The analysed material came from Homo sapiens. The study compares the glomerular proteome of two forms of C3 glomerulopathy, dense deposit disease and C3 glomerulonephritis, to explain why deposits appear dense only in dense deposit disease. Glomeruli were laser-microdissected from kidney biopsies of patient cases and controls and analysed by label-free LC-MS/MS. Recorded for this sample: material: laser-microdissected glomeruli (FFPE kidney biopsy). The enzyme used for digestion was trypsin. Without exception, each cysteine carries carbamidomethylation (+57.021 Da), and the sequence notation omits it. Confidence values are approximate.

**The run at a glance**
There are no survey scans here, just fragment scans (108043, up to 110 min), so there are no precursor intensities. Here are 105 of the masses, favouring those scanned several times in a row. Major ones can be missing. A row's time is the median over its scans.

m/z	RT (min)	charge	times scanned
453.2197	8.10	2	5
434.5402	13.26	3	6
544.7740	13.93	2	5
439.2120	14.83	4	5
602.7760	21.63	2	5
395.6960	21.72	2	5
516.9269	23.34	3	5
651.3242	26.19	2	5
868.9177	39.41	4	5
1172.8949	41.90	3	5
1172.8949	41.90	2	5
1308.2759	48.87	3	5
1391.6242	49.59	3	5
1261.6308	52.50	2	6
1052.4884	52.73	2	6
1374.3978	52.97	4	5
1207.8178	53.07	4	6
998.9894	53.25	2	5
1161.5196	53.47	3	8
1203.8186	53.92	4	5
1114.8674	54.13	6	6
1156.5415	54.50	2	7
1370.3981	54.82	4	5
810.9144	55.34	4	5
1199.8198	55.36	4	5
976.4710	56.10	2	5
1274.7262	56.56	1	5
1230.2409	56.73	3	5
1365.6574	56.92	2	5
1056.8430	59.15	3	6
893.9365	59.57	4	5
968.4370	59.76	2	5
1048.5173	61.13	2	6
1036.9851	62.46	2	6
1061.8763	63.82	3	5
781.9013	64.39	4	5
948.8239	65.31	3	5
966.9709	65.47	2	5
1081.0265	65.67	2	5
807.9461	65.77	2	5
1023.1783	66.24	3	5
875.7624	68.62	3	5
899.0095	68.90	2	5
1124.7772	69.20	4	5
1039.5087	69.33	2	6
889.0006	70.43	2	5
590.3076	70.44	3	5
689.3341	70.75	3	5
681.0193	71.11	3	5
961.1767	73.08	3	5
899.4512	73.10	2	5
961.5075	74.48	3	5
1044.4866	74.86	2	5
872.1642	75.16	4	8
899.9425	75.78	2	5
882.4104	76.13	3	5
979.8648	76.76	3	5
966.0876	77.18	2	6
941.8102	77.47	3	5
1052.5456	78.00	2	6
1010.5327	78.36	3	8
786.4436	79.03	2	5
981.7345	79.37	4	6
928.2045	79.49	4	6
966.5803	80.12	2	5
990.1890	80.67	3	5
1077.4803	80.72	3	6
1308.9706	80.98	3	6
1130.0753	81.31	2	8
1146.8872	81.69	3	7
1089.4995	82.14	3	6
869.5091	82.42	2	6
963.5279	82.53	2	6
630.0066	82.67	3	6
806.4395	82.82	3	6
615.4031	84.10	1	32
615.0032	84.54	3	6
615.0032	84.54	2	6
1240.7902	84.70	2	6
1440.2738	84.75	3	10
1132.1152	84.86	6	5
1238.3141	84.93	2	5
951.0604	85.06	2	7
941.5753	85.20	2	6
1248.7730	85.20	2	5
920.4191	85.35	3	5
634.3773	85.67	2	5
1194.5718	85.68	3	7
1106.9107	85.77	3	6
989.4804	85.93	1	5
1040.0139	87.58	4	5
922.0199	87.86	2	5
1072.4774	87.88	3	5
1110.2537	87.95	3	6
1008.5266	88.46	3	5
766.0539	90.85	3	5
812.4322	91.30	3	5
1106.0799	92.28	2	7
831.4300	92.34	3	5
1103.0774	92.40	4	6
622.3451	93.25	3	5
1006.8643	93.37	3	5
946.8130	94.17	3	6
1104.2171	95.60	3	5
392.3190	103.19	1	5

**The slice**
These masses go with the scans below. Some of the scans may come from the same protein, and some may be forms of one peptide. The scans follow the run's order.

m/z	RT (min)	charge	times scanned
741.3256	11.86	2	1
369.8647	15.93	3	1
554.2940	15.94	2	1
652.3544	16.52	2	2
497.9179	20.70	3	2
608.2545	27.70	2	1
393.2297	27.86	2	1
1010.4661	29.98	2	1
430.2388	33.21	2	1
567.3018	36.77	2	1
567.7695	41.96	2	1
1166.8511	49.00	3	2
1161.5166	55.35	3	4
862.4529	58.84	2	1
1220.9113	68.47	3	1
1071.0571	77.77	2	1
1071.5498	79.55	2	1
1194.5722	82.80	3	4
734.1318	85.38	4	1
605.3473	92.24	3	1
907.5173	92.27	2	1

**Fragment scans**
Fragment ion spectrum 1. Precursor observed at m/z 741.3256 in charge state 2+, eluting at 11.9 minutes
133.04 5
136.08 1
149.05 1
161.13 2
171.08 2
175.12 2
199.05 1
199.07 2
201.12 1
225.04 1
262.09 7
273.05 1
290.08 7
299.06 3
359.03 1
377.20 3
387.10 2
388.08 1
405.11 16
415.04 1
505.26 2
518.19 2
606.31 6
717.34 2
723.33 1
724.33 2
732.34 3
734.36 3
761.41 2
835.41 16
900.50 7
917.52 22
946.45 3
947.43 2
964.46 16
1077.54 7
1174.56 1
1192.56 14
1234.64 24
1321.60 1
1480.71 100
Proposed peptide: CEDLETQTQSEK[+14.0157]
Match confidence: likely
Could also be: CEDLETQTQSE[+14.0157]K (long shot)
The doubt is over which residue is modified.
From: Podocalyxin (PODXL, O00592)
Labelled peaks, assuming the first:
| m/z | ion |
|---|---|
| 161.13 | y1 |
| 377.20 | y3 |
| 505.26 | y4 |
| 606.31 | y5 |
| 734.36 | y6 |
| 835.41 | y7 |
| 964.46 | y8 |
| 1077.54 | y9 |
| 1192.56 | y10 |
| 1321.60 | y11 |
| 290.08 | b2 |
| 405.11 | b3 |
| 518.19 | b4 |
| 717.34 | y6-NH3 |
| 946.45 | y8-H2O |
| 947.43 | y8-NH3 |
| 1174.56 | y10-H2O |
| 387.10 | b3-H2O |
| 133.04 | a1 |
| 262.09 | a2 |

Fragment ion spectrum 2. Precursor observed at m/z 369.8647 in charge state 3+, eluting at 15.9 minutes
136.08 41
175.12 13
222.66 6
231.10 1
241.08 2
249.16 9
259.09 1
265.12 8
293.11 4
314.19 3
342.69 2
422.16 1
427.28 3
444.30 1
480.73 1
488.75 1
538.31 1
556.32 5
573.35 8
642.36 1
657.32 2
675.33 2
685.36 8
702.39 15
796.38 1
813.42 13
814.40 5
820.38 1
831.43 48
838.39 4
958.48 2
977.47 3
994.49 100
Proposed peptide: EYEIERLR
Match confidence: near certain
From: Desmoplakin (DSP, P15924)
Labelled peaks:
| m/z | ion |
|---|---|
| 175.12 | y1 |
| 444.30 | y3 |
| 222.66 | y3++ |
| 573.35 | y4 |
| 293.11 | b2 |
| 422.16 | b3 |
| 820.38 | b6 |
| 427.28 | y3-NH3 |
| 556.32 | y4-NH3 |
| 265.12 | a2 |
| 136.08 | Imm-Y |

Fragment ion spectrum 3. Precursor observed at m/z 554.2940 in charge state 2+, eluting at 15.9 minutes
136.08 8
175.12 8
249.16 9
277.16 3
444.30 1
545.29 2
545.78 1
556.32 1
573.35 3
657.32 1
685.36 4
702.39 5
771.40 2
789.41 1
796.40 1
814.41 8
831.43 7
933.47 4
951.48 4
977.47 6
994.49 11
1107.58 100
The same neutral mass as scan 2, at another charge and at about the same time. Recurring here: that scan's y1, y3 and y4.
Proposed peptide: EYEIERLR
Match confidence: likely
Could also be: EYIEERLR (long shot)
These differ by one swap of neighbours.
From: Desmoplakin (DSP, P15924), if the peptide is right
Labelled peaks, assuming the first:
| m/z | ion |
|---|---|
| 175.12 | y1 |
| 444.30 | y3 |
| 573.35 | y4 |
| 933.47 | b7 |
| 556.32 | y4-NH3 |
| 545.29 | precursor-H2O++ |
| 545.78 | precursor-NH3++ |
| 1107.58 | precursor |
| 136.08 | Imm-Y |

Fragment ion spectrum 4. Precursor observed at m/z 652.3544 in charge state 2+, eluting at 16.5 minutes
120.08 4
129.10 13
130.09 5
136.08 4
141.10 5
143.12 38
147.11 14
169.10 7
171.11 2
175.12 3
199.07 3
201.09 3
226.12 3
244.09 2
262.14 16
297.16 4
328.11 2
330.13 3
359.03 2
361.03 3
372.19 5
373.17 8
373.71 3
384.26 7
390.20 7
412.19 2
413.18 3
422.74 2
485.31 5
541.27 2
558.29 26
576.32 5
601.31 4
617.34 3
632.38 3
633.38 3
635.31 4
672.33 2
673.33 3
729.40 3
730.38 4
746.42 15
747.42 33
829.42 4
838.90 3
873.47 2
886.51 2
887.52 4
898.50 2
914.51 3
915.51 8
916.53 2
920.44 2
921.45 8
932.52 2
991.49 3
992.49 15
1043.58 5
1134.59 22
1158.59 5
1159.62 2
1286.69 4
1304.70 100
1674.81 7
Proposed peptide: AVK[+14.0157]ATFNPAQDK
Match confidence: very likely
From: Podocalyxin (PODXL, O00592)
Labelled peaks:
| m/z | ion |
|---|---|
| 147.11 | y1 |
| 262.14 | y2 |
| 390.20 | y3 |
| 558.29 | y5 |
| 672.33 | y6 |
| 920.44 | y8 |
| 991.49 | y9 |
| 171.11 | b2 |
| 384.26 | b4 |
| 485.31 | b5 |
| 632.38 | b6 |
| 746.42 | b7 |
| 373.71 | b7++ |
| 914.51 | b9 |
| 129.10 | y1-H2O |
| 130.09 | y1-NH3 |
| 372.19 | y3-H2O |
| 373.17 | y3-NH3 |
| 541.27 | y5-NH3 |
| 729.40 | b7-NH3 |
| 143.12 | a2 |
| 297.16 | internal PAQ |
| 412.19 | internal PAQD |
| 120.08 | Imm-F |

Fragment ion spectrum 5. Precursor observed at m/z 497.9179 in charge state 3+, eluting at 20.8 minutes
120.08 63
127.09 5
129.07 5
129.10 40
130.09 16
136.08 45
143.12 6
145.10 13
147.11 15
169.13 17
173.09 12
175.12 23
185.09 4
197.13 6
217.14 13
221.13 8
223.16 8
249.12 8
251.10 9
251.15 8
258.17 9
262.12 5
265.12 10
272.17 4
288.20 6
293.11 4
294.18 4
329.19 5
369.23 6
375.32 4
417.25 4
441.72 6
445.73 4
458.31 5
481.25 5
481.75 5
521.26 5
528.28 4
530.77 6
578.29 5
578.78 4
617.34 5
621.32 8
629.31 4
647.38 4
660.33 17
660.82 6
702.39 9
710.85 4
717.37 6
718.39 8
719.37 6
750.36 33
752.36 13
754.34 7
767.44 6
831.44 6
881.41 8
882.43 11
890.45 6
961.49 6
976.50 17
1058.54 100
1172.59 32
Proposed peptide: ATFNPAQDK[+14.0157]CGIR
Match confidence: likely
Could also be: ATFNPAQD[+14.0157]KCGIR (long shot)
The doubt is over which residue is modified.
From: Podocalyxin (PODXL, O00592)
Labelled peaks, assuming the first:
| m/z | ion |
|---|---|
| 175.12 | y1 |
| 288.20 | y2 |
| 890.45 | y7 |
| 445.73 | y7++ |
| 961.49 | y8 |
| 481.25 | y8++ |
| 1058.54 | y9 |
| 1172.59 | y10 |
| 660.33 | y11++ |
| 710.85 | y12++ |
| 173.09 | b2 |
| 521.26 | y9-NH3++ |
| 578.29 | y10-NH3++ |
| 145.10 | a2 |
| 221.13 | internal TF-CO |
| 249.12 | internal TF |
| 262.12 | internal FN |
| 120.08 | Imm-F |
| 481.75 | y8++ isotope |

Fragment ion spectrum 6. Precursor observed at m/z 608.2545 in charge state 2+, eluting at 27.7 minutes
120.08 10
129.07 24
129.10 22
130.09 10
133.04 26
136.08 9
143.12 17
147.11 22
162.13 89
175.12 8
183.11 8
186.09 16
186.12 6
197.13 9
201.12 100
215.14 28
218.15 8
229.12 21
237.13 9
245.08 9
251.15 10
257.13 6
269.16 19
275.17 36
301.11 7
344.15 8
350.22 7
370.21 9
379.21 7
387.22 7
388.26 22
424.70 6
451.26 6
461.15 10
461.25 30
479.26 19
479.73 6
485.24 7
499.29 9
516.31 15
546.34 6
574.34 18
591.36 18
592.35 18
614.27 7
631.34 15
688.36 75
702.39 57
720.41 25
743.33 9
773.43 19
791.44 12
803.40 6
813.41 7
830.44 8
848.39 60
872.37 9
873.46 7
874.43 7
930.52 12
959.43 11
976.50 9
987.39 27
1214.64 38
Proposed peptide: DLDEEEDTHL
Match confidence: near certain
From: Podocalyxin (PODXL, O00592)
Labelled peaks:
| m/z | ion |
|---|---|
| 269.16 | y2 |
| 370.21 | y3 |
| 485.24 | y4 |
| 614.27 | y5 |
| 743.33 | y6 |
| 872.37 | y7 |
| 987.39 | y8 |
| 229.12 | b2 |
| 344.15 | b3 |
| 201.12 | a2 |

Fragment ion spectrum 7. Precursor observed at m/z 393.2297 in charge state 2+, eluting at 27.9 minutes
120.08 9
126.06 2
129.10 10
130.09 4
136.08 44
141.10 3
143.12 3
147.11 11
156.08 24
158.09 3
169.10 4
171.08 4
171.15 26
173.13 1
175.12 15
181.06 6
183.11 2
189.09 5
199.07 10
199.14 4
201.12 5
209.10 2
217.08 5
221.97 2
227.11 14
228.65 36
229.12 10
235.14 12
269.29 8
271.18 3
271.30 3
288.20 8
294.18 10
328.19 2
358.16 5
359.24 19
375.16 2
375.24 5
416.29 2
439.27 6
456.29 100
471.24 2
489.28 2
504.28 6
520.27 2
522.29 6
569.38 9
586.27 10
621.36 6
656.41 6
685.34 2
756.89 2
Proposed peptide: ESLPALR
Match confidence: near certain
From: Dynamin-2 (DNM2, P50570)
Labelled peaks:
| m/z | ion |
|---|---|
| 175.12 | y1 |
| 288.20 | y2 |
| 359.24 | y3 |
| 456.29 | y4 |
| 228.65 | y4++ |
| 569.38 | y5 |
| 656.41 | y6 |
| 217.08 | b2 |
| 158.09 | y1-NH3 |
| 271.18 | y2-NH3 |
| 439.27 | y4-NH3 |
| 199.07 | b2-H2O |
| 189.09 | a2 |
| 141.10 | internal PA-CO |
| 169.10 | internal PA |
| 173.13 | internal SL-CO |
| 183.11 | internal SL-H2O |
| 201.12 | internal SL |

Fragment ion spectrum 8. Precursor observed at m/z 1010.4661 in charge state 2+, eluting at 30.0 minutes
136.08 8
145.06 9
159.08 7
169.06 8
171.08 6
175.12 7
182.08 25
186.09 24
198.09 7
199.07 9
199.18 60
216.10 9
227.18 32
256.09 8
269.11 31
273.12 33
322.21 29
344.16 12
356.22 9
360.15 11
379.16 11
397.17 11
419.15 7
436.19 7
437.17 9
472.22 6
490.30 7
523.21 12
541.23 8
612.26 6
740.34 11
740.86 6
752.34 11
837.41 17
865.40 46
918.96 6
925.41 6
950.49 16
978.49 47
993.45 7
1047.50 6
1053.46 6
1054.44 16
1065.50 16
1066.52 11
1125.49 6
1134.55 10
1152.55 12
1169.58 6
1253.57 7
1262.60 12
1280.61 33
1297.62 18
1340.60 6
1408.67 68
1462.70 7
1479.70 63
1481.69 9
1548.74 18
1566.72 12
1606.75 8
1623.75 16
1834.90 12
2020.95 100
Proposed peptide: LLEGEDAHLSSQQASGQSY
Match confidence: near certain
From: Keratin, type I cytoskeletal 16 (KRT16, P08779) (or a close relative), a common contaminant
Labelled peaks:
| m/z | ion |
|---|---|
| 182.08 | y1 |
| 269.11 | y2 |
| 397.17 | y3 |
| 541.23 | y5 |
| 612.26 | y6 |
| 227.18 | b2 |
| 356.22 | b3 |
| 865.40 | b8 |
| 978.49 | b9 |
| 1065.50 | b10 |
| 1152.55 | b11 |
| 1280.61 | b12 |
| 1408.67 | b13 |
| 1479.70 | b14 |
| 1566.72 | b15 |
| 1623.75 | b16 |
| 379.16 | y3-H2O |
| 436.19 | y4-H2O |
| 437.17 | y4-NH3 |
| 523.21 | y5-H2O |
| 1047.50 | b10-H2O |
| 1134.55 | b11-H2O |
| 1262.60 | b12-H2O |
| 1462.70 | b14-NH3 |
| 1548.74 | b15-H2O |
| 1606.75 | b16-NH3 |
| 199.18 | a2 |
| 837.41 | a8 |
| 950.49 | a9 |
| 145.06 | internal SG |
| 159.08 | internal AS |
| 186.09 | internal GQ |
| 198.09 | internal SQ-H2O |
| 216.10 | internal SQ |
| 273.12 | internal SGQ |
| 344.16 | internal SQQ |
| 360.15 | internal SGQS |
| 136.08 | Imm-Y |

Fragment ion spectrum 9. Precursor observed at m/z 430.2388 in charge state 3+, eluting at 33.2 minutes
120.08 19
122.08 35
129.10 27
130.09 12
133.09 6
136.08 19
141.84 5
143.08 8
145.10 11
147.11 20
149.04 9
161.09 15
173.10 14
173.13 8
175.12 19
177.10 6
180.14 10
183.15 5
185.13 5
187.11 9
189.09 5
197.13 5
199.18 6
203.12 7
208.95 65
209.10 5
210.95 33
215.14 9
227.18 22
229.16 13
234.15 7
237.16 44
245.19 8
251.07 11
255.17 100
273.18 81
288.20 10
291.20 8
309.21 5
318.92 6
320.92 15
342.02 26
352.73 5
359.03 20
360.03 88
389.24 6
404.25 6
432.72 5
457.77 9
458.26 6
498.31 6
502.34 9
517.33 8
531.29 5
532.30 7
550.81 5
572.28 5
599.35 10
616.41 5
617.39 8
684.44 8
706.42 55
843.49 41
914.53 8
Proposed peptide: TSSVAHGFLITR
Match confidence: near certain
From: Collagen alpha-5(IV) chain (COL4A5, P29400)
Labelled peaks:
| m/z | ion |
|---|---|
| 175.12 | y1 |
| 389.24 | y3 |
| 502.34 | y4 |
| 706.42 | y6 |
| 843.49 | y7 |
| 914.53 | y8 |
| 457.77 | y8++ |
| 550.81 | y10++ |
| 189.09 | b2 |
| 161.09 | a2 |
| 120.08 | Imm-F |

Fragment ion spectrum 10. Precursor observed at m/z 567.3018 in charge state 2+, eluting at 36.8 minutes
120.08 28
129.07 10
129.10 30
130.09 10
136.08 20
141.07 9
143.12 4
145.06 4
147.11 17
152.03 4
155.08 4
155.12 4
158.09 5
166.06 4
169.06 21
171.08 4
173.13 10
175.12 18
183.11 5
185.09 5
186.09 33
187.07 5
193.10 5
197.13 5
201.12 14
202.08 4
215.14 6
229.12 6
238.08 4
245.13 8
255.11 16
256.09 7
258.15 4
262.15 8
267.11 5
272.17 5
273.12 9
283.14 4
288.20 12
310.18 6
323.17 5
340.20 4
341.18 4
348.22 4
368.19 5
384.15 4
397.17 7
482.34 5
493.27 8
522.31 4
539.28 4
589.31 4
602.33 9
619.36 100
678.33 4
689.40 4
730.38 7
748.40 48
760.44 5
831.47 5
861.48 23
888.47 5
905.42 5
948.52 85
Proposed peptide: GQSIQ[+0.9840]PFISR
Match confidence: near certain
From: Collagen alpha-5(IV) chain (COL4A5, P29400)
Labelled peaks:
| m/z | ion |
|---|---|
| 175.12 | y1 |
| 262.15 | y2 |
| 522.31 | y4 |
| 619.36 | y5 |
| 310.18 | y5++ |
| 748.40 | y6 |
| 861.48 | y7 |
| 948.52 | y8 |
| 186.09 | b2 |
| 273.12 | b3 |
| 602.33 | y5-NH3 |
| 169.06 | b2-NH3 |
| 255.11 | b3-H2O |
| 256.09 | b3-NH3 |
| 368.19 | b4-H2O |
| 158.09 | a2 |
| 173.13 | internal SI-CO |
| 183.11 | internal SI-H2O |
| 201.12 | internal SI |
| 245.13 | internal PF |
| 120.08 | Imm-F |

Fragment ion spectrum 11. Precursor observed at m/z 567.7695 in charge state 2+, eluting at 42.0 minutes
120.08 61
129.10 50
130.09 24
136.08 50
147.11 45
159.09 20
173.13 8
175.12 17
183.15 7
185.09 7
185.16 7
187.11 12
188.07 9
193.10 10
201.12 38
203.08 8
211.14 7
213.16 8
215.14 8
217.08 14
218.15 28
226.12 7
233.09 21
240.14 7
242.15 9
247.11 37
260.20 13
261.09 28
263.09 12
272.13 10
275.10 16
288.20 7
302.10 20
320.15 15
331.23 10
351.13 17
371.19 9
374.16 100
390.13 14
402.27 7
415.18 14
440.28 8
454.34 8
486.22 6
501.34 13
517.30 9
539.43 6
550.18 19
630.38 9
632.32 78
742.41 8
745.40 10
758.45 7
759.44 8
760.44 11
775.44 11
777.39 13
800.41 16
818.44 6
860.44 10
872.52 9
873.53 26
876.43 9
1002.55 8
Proposed peptide: [-17.0265]-QYDIDDAIAK
Match confidence: near certain
From: Plectin (PLEC, Q15149)
Labelled peaks:
| m/z | ion |
|---|---|
| 147.11 | y1 |
| 218.15 | y2 |
| 331.23 | y3 |
| 402.27 | y4 |
| 517.30 | y5 |
| 632.32 | y6 |
| 745.40 | y7 |
| 860.44 | y8 |
| 275.10 | b2 |
| 390.13 | b3 |
| 129.10 | y1-H2O |
| 130.09 | y1-NH3 |
| 201.12 | y2-NH3 |
| 247.11 | a2 |
| 302.10 | internal DDA |
| 371.19 | internal DAIA |
| 415.18 | internal IDDA |
| 136.08 | Imm-Y |

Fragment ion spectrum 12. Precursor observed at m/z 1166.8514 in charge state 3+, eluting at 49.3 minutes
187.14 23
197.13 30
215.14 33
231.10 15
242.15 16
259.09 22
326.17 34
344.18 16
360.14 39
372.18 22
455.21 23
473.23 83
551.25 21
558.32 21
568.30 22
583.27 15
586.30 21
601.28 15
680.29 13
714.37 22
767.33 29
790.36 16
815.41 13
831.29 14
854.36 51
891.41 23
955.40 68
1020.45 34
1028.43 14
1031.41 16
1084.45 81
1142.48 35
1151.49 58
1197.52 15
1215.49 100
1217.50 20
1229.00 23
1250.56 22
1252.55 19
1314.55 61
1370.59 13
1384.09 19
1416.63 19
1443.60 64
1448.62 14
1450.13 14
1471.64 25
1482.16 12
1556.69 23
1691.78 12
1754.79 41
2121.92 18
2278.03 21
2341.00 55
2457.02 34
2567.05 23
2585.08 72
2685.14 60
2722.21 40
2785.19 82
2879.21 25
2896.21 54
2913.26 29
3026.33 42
Proposed peptide: LTEELQTVEN[+0.9840]GYHDNPTLEVMETSSEM[+15.9949]QEK
Match confidence: very likely
From: Podocalyxin (PODXL, O00592)
Labelled peaks:
| m/z | ion |
|---|---|
| 551.25 | y4 |
| 680.29 | y5 |
| 767.33 | y6 |
| 854.36 | y7 |
| 955.40 | y8 |
| 1084.45 | y9 |
| 1215.49 | y10 |
| 1314.55 | y11 |
| 1443.60 | y12 |
| 1556.69 | y13 |
| 1754.79 | y15 |
| 1142.48 | y19++ |
| 2341.00 | y20 |
| 2585.08 | y22 |
| 2785.19 | y24 |
| 2913.26 | y25 |
| 3026.33 | y26 |
| 215.14 | b2 |
| 344.18 | b3 |
| 473.23 | b4 |
| 586.30 | b5 |
| 714.37 | b6 |
| 815.41 | b7 |
| 790.36 | y7-CH4SO |
| 891.41 | y8-CH4SO |
| 1020.45 | y9-CH4SO |
| 1151.49 | y10-CH4SO |
| 1250.56 | y11-CH4SO |
| 2567.05 | y22-H2O |
| 1384.09 | y24-H2O++ |
| 2896.21 | y25-NH3 |
| 1448.62 | y25-NH3++ |
| 197.13 | b2-H2O |
| 326.17 | b3-H2O |
| 455.21 | b4-H2O |
| 568.30 | b5-H2O |
| 187.14 | a2 |
| 558.32 | a5 |
| 231.10 | internal TE |
| 242.15 | internal LQ |
| 259.09 | internal EE |
| 360.14 | internal TEE |
| 372.18 | internal EEL |

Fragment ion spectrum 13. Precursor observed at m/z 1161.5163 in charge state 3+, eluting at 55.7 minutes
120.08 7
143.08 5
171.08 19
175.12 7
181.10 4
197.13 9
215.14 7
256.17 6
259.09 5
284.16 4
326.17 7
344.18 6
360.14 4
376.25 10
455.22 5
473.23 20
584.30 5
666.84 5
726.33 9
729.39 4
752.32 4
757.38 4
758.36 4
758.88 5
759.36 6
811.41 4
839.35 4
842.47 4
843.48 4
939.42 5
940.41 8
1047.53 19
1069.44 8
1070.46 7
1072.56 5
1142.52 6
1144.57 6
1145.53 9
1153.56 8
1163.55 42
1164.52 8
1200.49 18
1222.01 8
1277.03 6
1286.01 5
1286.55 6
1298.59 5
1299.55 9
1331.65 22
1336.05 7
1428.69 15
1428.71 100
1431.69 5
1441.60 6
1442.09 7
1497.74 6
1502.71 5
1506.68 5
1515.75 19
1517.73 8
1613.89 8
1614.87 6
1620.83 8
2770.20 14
Against scan 12, this peptide measures about 16.01 Da lighter. The peaks in common include that scan's b2, b3 and b4.
Proposed peptide: LTEELQTVENGYHDNPTLEVMETSSEMQ[+0.9840]EK
Match confidence: likely
From: Podocalyxin (PODXL, O00592), if the peptide is right
Labelled peaks:
| m/z | ion |
|---|---|
| 752.32 | y6 |
| 839.35 | y7 |
| 940.41 | y8 |
| 1069.44 | y9 |
| 1200.49 | y10 |
| 1299.55 | y11 |
| 215.14 | b2 |
| 344.18 | b3 |
| 473.23 | b4 |
| 197.13 | b2-H2O |
| 326.17 | b3-H2O |
| 455.22 | b4-H2O |

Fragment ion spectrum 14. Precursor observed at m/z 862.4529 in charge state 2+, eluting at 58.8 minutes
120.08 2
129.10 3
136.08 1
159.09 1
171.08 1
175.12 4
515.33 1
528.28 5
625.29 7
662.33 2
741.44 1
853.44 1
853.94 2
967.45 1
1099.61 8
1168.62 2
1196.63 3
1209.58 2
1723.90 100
Proposed peptide: unidentified

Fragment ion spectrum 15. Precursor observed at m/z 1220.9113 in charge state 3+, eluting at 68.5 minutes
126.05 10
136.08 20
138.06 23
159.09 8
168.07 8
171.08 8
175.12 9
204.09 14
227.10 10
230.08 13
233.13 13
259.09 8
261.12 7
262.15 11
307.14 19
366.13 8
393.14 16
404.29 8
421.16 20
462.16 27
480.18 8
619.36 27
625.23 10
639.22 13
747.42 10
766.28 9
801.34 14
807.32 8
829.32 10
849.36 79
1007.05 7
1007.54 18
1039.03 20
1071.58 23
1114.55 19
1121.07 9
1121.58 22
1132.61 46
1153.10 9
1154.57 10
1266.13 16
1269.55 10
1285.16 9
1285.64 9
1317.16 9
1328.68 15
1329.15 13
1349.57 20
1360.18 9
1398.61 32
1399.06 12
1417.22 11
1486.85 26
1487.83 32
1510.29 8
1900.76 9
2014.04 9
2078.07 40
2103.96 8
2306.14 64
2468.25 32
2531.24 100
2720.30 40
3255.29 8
Against scan 10, the neutral mass is about 2527.12 Da heavier. Recurring here: scan 10's y1, y2 and y5.
Proposed peptide: NDYSYWLSTPEPMPM[+15.9949]SM[+15.9949]QPLKGQSIQPFISR
Match confidence: likely
From: Collagen alpha-5(IV) chain (COL4A5, P29400), if the peptide is right
Labelled peaks:
| m/z | ion |
|---|---|
| 175.12 | y1 |
| 262.15 | y2 |
| 619.36 | y5 |
| 747.42 | y6 |
| 1132.61 | y10 |
| 1039.03 | y18++ |
| 1153.10 | y20++ |
| 2531.24 | y22 |
| 1266.13 | y22++ |
| 1360.18 | y24++ |
| 230.08 | b2 |
| 393.14 | b3 |
| 480.18 | b4 |
| 829.32 | b6 |
| 462.16 | b4-H2O |
| 625.23 | b5-H2O |
| 136.08 | Imm-Y |
| 159.09 | Imm-W |

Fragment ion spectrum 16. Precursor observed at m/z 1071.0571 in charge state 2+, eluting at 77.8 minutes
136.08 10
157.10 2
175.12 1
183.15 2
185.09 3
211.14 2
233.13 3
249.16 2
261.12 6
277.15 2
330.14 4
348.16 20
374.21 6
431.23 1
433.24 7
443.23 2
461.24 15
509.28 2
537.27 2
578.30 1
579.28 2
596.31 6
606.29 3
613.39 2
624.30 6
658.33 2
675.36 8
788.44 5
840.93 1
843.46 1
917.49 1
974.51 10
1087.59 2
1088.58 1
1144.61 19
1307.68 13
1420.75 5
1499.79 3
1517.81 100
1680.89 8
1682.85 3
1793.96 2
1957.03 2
Proposed peptide: SPYLYPLYGLGELPQGFAR
Match confidence: near certain
From: Rab GDP dissociation inhibitor beta (GDI2, P50395) (or a close relative)
Labelled peaks:
| m/z | ion |
|---|---|
| 175.12 | y1 |
| 675.36 | y6 |
| 788.44 | y7 |
| 917.49 | y8 |
| 974.51 | y9 |
| 1087.59 | y10 |
| 1144.61 | y11 |
| 1307.68 | y12 |
| 1420.75 | y13 |
| 1517.81 | y14 |
| 1680.89 | y15 |
| 840.93 | y15++ |
| 1793.96 | y16 |
| 1957.03 | y17 |
| 185.09 | b2 |
| 348.16 | b3 |
| 461.24 | b4 |
| 624.30 | b5 |
| 658.33 | y6-NH3 |
| 1499.79 | y14-H2O |
| 330.14 | b3-H2O |
| 443.23 | b4-H2O |
| 606.29 | b5-H2O |
| 157.10 | a2 |
| 433.24 | a4 |
| 596.31 | a5 |
| 183.15 | internal PL-CO |
| 211.14 | internal PL |
| 233.13 | internal PY-CO |
| 249.16 | internal YL-CO |
| 261.12 | internal PY |
| 277.15 | internal YL |
| 374.21 | internal PYL |
| 431.23 | internal PLYG |
| 537.27 | internal PYLY |
| 136.08 | Imm-Y |

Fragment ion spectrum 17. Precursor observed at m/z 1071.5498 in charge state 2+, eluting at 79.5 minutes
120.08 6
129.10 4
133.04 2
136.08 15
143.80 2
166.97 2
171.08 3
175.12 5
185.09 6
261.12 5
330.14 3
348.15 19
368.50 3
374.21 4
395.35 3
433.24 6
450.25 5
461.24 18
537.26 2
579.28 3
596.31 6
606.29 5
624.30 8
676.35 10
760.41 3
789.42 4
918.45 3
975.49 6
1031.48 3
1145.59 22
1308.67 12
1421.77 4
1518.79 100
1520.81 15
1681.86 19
Compared with scan 16, this peptide measures about 0.99 Da heavier. Shared peaks include scan 16's b2, b3, b4, b5 and y1. Moved by the same mass: scan 16's y6 to 676.35, y7 to 789.42, y9 to 975.49, y11 to 1145.59, y12 to 1308.67.
Proposed peptide: SPYLYPLYGLGELPQ[+0.9840]GFAR
Match confidence: near certain
From: Rab GDP dissociation inhibitor beta (GDI2, P50395) (or a close relative)
Labelled peaks:
| m/z | ion |
|---|---|
| 175.12 | y1 |
| 450.25 | y4 |
| 579.28 | y5 |
| 676.35 | y6 |
| 789.42 | y7 |
| 918.45 | y8 |
| 975.49 | y9 |
| 1145.59 | y11 |
| 1308.67 | y12 |
| 1518.79 | y14 |
| 1681.86 | y15 |
| 185.09 | b2 |
| 348.15 | b3 |
| 461.24 | b4 |
| 624.30 | b5 |
| 330.14 | b3-H2O |
| 606.29 | b5-H2O |
| 433.24 | a4 |
| 596.31 | a5 |
| 261.12 | internal PY |
| 374.21 | internal PYL |
| 120.08 | Imm-F |
| 136.08 | Imm-Y |

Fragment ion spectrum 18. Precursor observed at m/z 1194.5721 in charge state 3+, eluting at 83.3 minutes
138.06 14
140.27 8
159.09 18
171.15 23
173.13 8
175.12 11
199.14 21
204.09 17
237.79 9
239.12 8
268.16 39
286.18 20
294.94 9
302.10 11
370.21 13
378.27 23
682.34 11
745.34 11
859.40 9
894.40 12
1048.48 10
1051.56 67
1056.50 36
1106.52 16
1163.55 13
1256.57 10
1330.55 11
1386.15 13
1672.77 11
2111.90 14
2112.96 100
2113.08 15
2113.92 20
Proposed peptide: VVSLNGELGDSWIVPLDN[+0.9840]LTKDDLDEEEDTHL
Match confidence: likely
Could also be: VVSLN[+0.9840]GELGDSWIVPLDNLTKDDLDEEEDTHL (long shot)
The doubt is over which residue is modified.
From: Podocalyxin (PODXL, O00592)
Labelled peaks, assuming the first:
| m/z | ion |
|---|---|
| 370.21 | y3 |
| 1330.55 | y11 |
| 1672.77 | y14 |
| 894.40 | y15++ |
| 2112.96 | y18 |
| 1106.52 | y19++ |
| 199.14 | b2 |
| 286.18 | b3 |
| 268.16 | b3-H2O |
| 682.34 | b7-NH3 |
| 171.15 | a2 |
| 239.12 | internal TH |
| 159.09 | Imm-W |

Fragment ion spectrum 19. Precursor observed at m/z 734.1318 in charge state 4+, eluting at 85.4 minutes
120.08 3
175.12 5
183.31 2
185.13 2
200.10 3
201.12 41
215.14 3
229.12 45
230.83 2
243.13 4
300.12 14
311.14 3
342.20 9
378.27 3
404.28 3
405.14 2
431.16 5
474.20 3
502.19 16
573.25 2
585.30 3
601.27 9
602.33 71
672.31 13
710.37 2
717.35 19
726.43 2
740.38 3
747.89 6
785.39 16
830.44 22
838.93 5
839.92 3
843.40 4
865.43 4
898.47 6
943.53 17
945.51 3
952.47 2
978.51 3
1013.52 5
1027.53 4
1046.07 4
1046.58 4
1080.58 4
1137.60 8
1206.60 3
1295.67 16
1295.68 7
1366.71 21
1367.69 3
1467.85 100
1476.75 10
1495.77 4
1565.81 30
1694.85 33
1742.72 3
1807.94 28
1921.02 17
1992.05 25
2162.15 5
Proposed peptide: DLLPSDMAVALLEAQAGTGHIIDPATSAR
Match confidence: near certain
From: Plectin (PLEC, Q15149)
Labelled peaks:
| m/z | ion |
|---|---|
| 175.12 | y1 |
| 602.33 | y6 |
| 717.35 | y7 |
| 830.44 | y8 |
| 943.53 | y9 |
| 1080.58 | y10 |
| 1137.60 | y11 |
| 1295.67 | y13 |
| 1366.71 | y14 |
| 747.89 | y15++ |
| 1565.81 | y16 |
| 1694.85 | y17 |
| 1807.94 | y18 |
| 1921.02 | y19 |
| 1992.05 | y20 |
| 1046.07 | y21++ |
| 2162.15 | y22 |
| 229.12 | b2 |
| 342.20 | b3 |
| 843.40 | b8 |
| 585.30 | y6-NH3 |
| 1476.75 | y15-H2O |
| 838.93 | y17-H2O++ |
| 1206.60 | b24-NH3++ |
| 201.12 | a2 |
| 978.51 | precursor+++ |
| 185.13 | internal AL |
| 200.10 | internal AQ |
| 215.14 | internal LE-CO |
| 243.13 | internal LE |
| 300.12 | internal PSD |
| 431.16 | internal PSDM |
| 502.19 | internal PSDMA |
| 601.27 | internal PSDMAV |

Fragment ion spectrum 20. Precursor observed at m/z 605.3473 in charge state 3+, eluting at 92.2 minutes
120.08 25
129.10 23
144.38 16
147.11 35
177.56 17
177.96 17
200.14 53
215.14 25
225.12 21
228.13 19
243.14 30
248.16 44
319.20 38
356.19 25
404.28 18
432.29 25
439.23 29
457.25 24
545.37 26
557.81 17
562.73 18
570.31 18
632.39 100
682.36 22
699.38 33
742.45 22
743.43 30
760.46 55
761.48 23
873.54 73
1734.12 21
Proposed peptide: NLQTLEIELQSLLATK
Match confidence: near certain
Labelled peaks:
| m/z | ion |
|---|---|
| 147.11 | y1 |
| 248.16 | y2 |
| 319.20 | y3 |
| 432.29 | y4 |
| 545.37 | y5 |
| 632.39 | y6 |
| 760.46 | y7 |
| 873.54 | y8 |
| 228.13 | b2 |
| 356.19 | b3 |
| 457.25 | b4 |
| 699.38 | b6 |
| 129.10 | y1-H2O |
| 742.45 | y7-H2O |
| 743.43 | y7-NH3 |
| 439.23 | b4-H2O |
| 200.14 | a2 |
| 215.14 | internal TL |
| 225.12 | internal LE-H2O |
| 243.14 | internal LE |

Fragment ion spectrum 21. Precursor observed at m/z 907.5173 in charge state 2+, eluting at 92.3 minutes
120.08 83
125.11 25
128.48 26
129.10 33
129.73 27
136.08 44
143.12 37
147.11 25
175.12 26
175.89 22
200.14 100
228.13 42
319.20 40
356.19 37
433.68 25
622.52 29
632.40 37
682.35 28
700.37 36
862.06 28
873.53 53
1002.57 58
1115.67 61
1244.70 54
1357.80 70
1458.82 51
Same neutral mass as scan 20, in a different charge state and at about the same time. The peaks in common include scan 20's b2, b3, y1, y3, y6 and y8.
Proposed peptide: NLQTLEIELQSLLATK
Match confidence: near certain
Labelled peaks:
| m/z | ion |
|---|---|
| 147.11 | y1 |
| 319.20 | y3 |
| 632.40 | y6 |
| 873.53 | y8 |
| 1002.57 | y9 |
| 1115.67 | y10 |
| 1244.70 | y11 |
| 1357.80 | y12 |
| 1458.82 | y13 |
| 228.13 | b2 |
| 356.19 | b3 |
| 129.10 | y1-H2O |
| 682.35 | b6-NH3 |
| 200.14 | a2 |

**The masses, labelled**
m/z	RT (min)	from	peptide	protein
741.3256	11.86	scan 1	CEDLETQTQSEK[+14.0157] (site uncertain)	PODXL
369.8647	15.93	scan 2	EYEIERLR	DSP
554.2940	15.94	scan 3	EYEIERLR (uncertain)	DSP, if the peptide is right
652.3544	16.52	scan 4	AVK[+14.0157]ATFNPAQDK	PODXL
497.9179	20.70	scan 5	ATFNPAQDK[+14.0157]CGIR (site uncertain)	PODXL
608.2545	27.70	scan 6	DLDEEEDTHL	PODXL
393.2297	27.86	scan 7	ESLPALR	DNM2
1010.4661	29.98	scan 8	LLEGEDAHLSSQQASGQSY	KRT16 (or a close relative), a contaminant
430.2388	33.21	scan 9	TSSVAHGFLITR	COL4A5
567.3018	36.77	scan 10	GQSIQ[+0.9840]PFISR	COL4A5
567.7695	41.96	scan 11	[-17.0265]-QYDIDDAIAK	PLEC
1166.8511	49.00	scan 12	LTEELQTVEN[+0.9840]GYHDNPTLEVMETSSEM[+15.9949]QEK	PODXL
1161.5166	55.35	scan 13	LTEELQTVENGYHDNPTLEVMETSSEMQ[+0.9840]EK (uncertain)	PODXL, if the peptide is right
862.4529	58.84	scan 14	not assigned	-
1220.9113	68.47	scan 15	NDYSYWLSTPEPMPM[+15.9949]SM[+15.9949]QPLKGQSIQPFISR (uncertain)	COL4A5, if the peptide is right
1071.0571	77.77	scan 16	SPYLYPLYGLGELPQGFAR	GDI2 (or a close relative)
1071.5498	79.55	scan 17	SPYLYPLYGLGELPQ[+0.9840]GFAR	GDI2 (or a close relative)
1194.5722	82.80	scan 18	VVSLNGELGDSWIVPLDN[+0.9840]LTKDDLDEEEDTHL (site uncertain)	PODXL
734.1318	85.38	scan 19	DLLPSDMAVALLEAQAGTGHIIDPATSAR	PLEC
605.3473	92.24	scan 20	NLQTLEIELQSLLATK	-
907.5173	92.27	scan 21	NLQTLEIELQSLLATK	-

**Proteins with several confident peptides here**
- Scans 1, 4, 5, 6, 12 and 18: 6 peptides of Podocalyxin (PODXL, O00592). These scans cover residues 344-355, 383-398, 496-525 and 527-558 of its 558 residues. Scan 13 may belong here too.
- Scans 9 and 10: 2 peptides of Collagen alpha-5(IV) chain (COL4A5, P29400). These scans cover residues 1455-1466 and 1554-1563 of its 1685 residues. Scan 15 may belong here too.
- Scans 11 and 19: 2 peptides of Plectin (PLEC, Q15149). These scans cover residues 3184-3212 and 4339-4348 of its 4684 residues.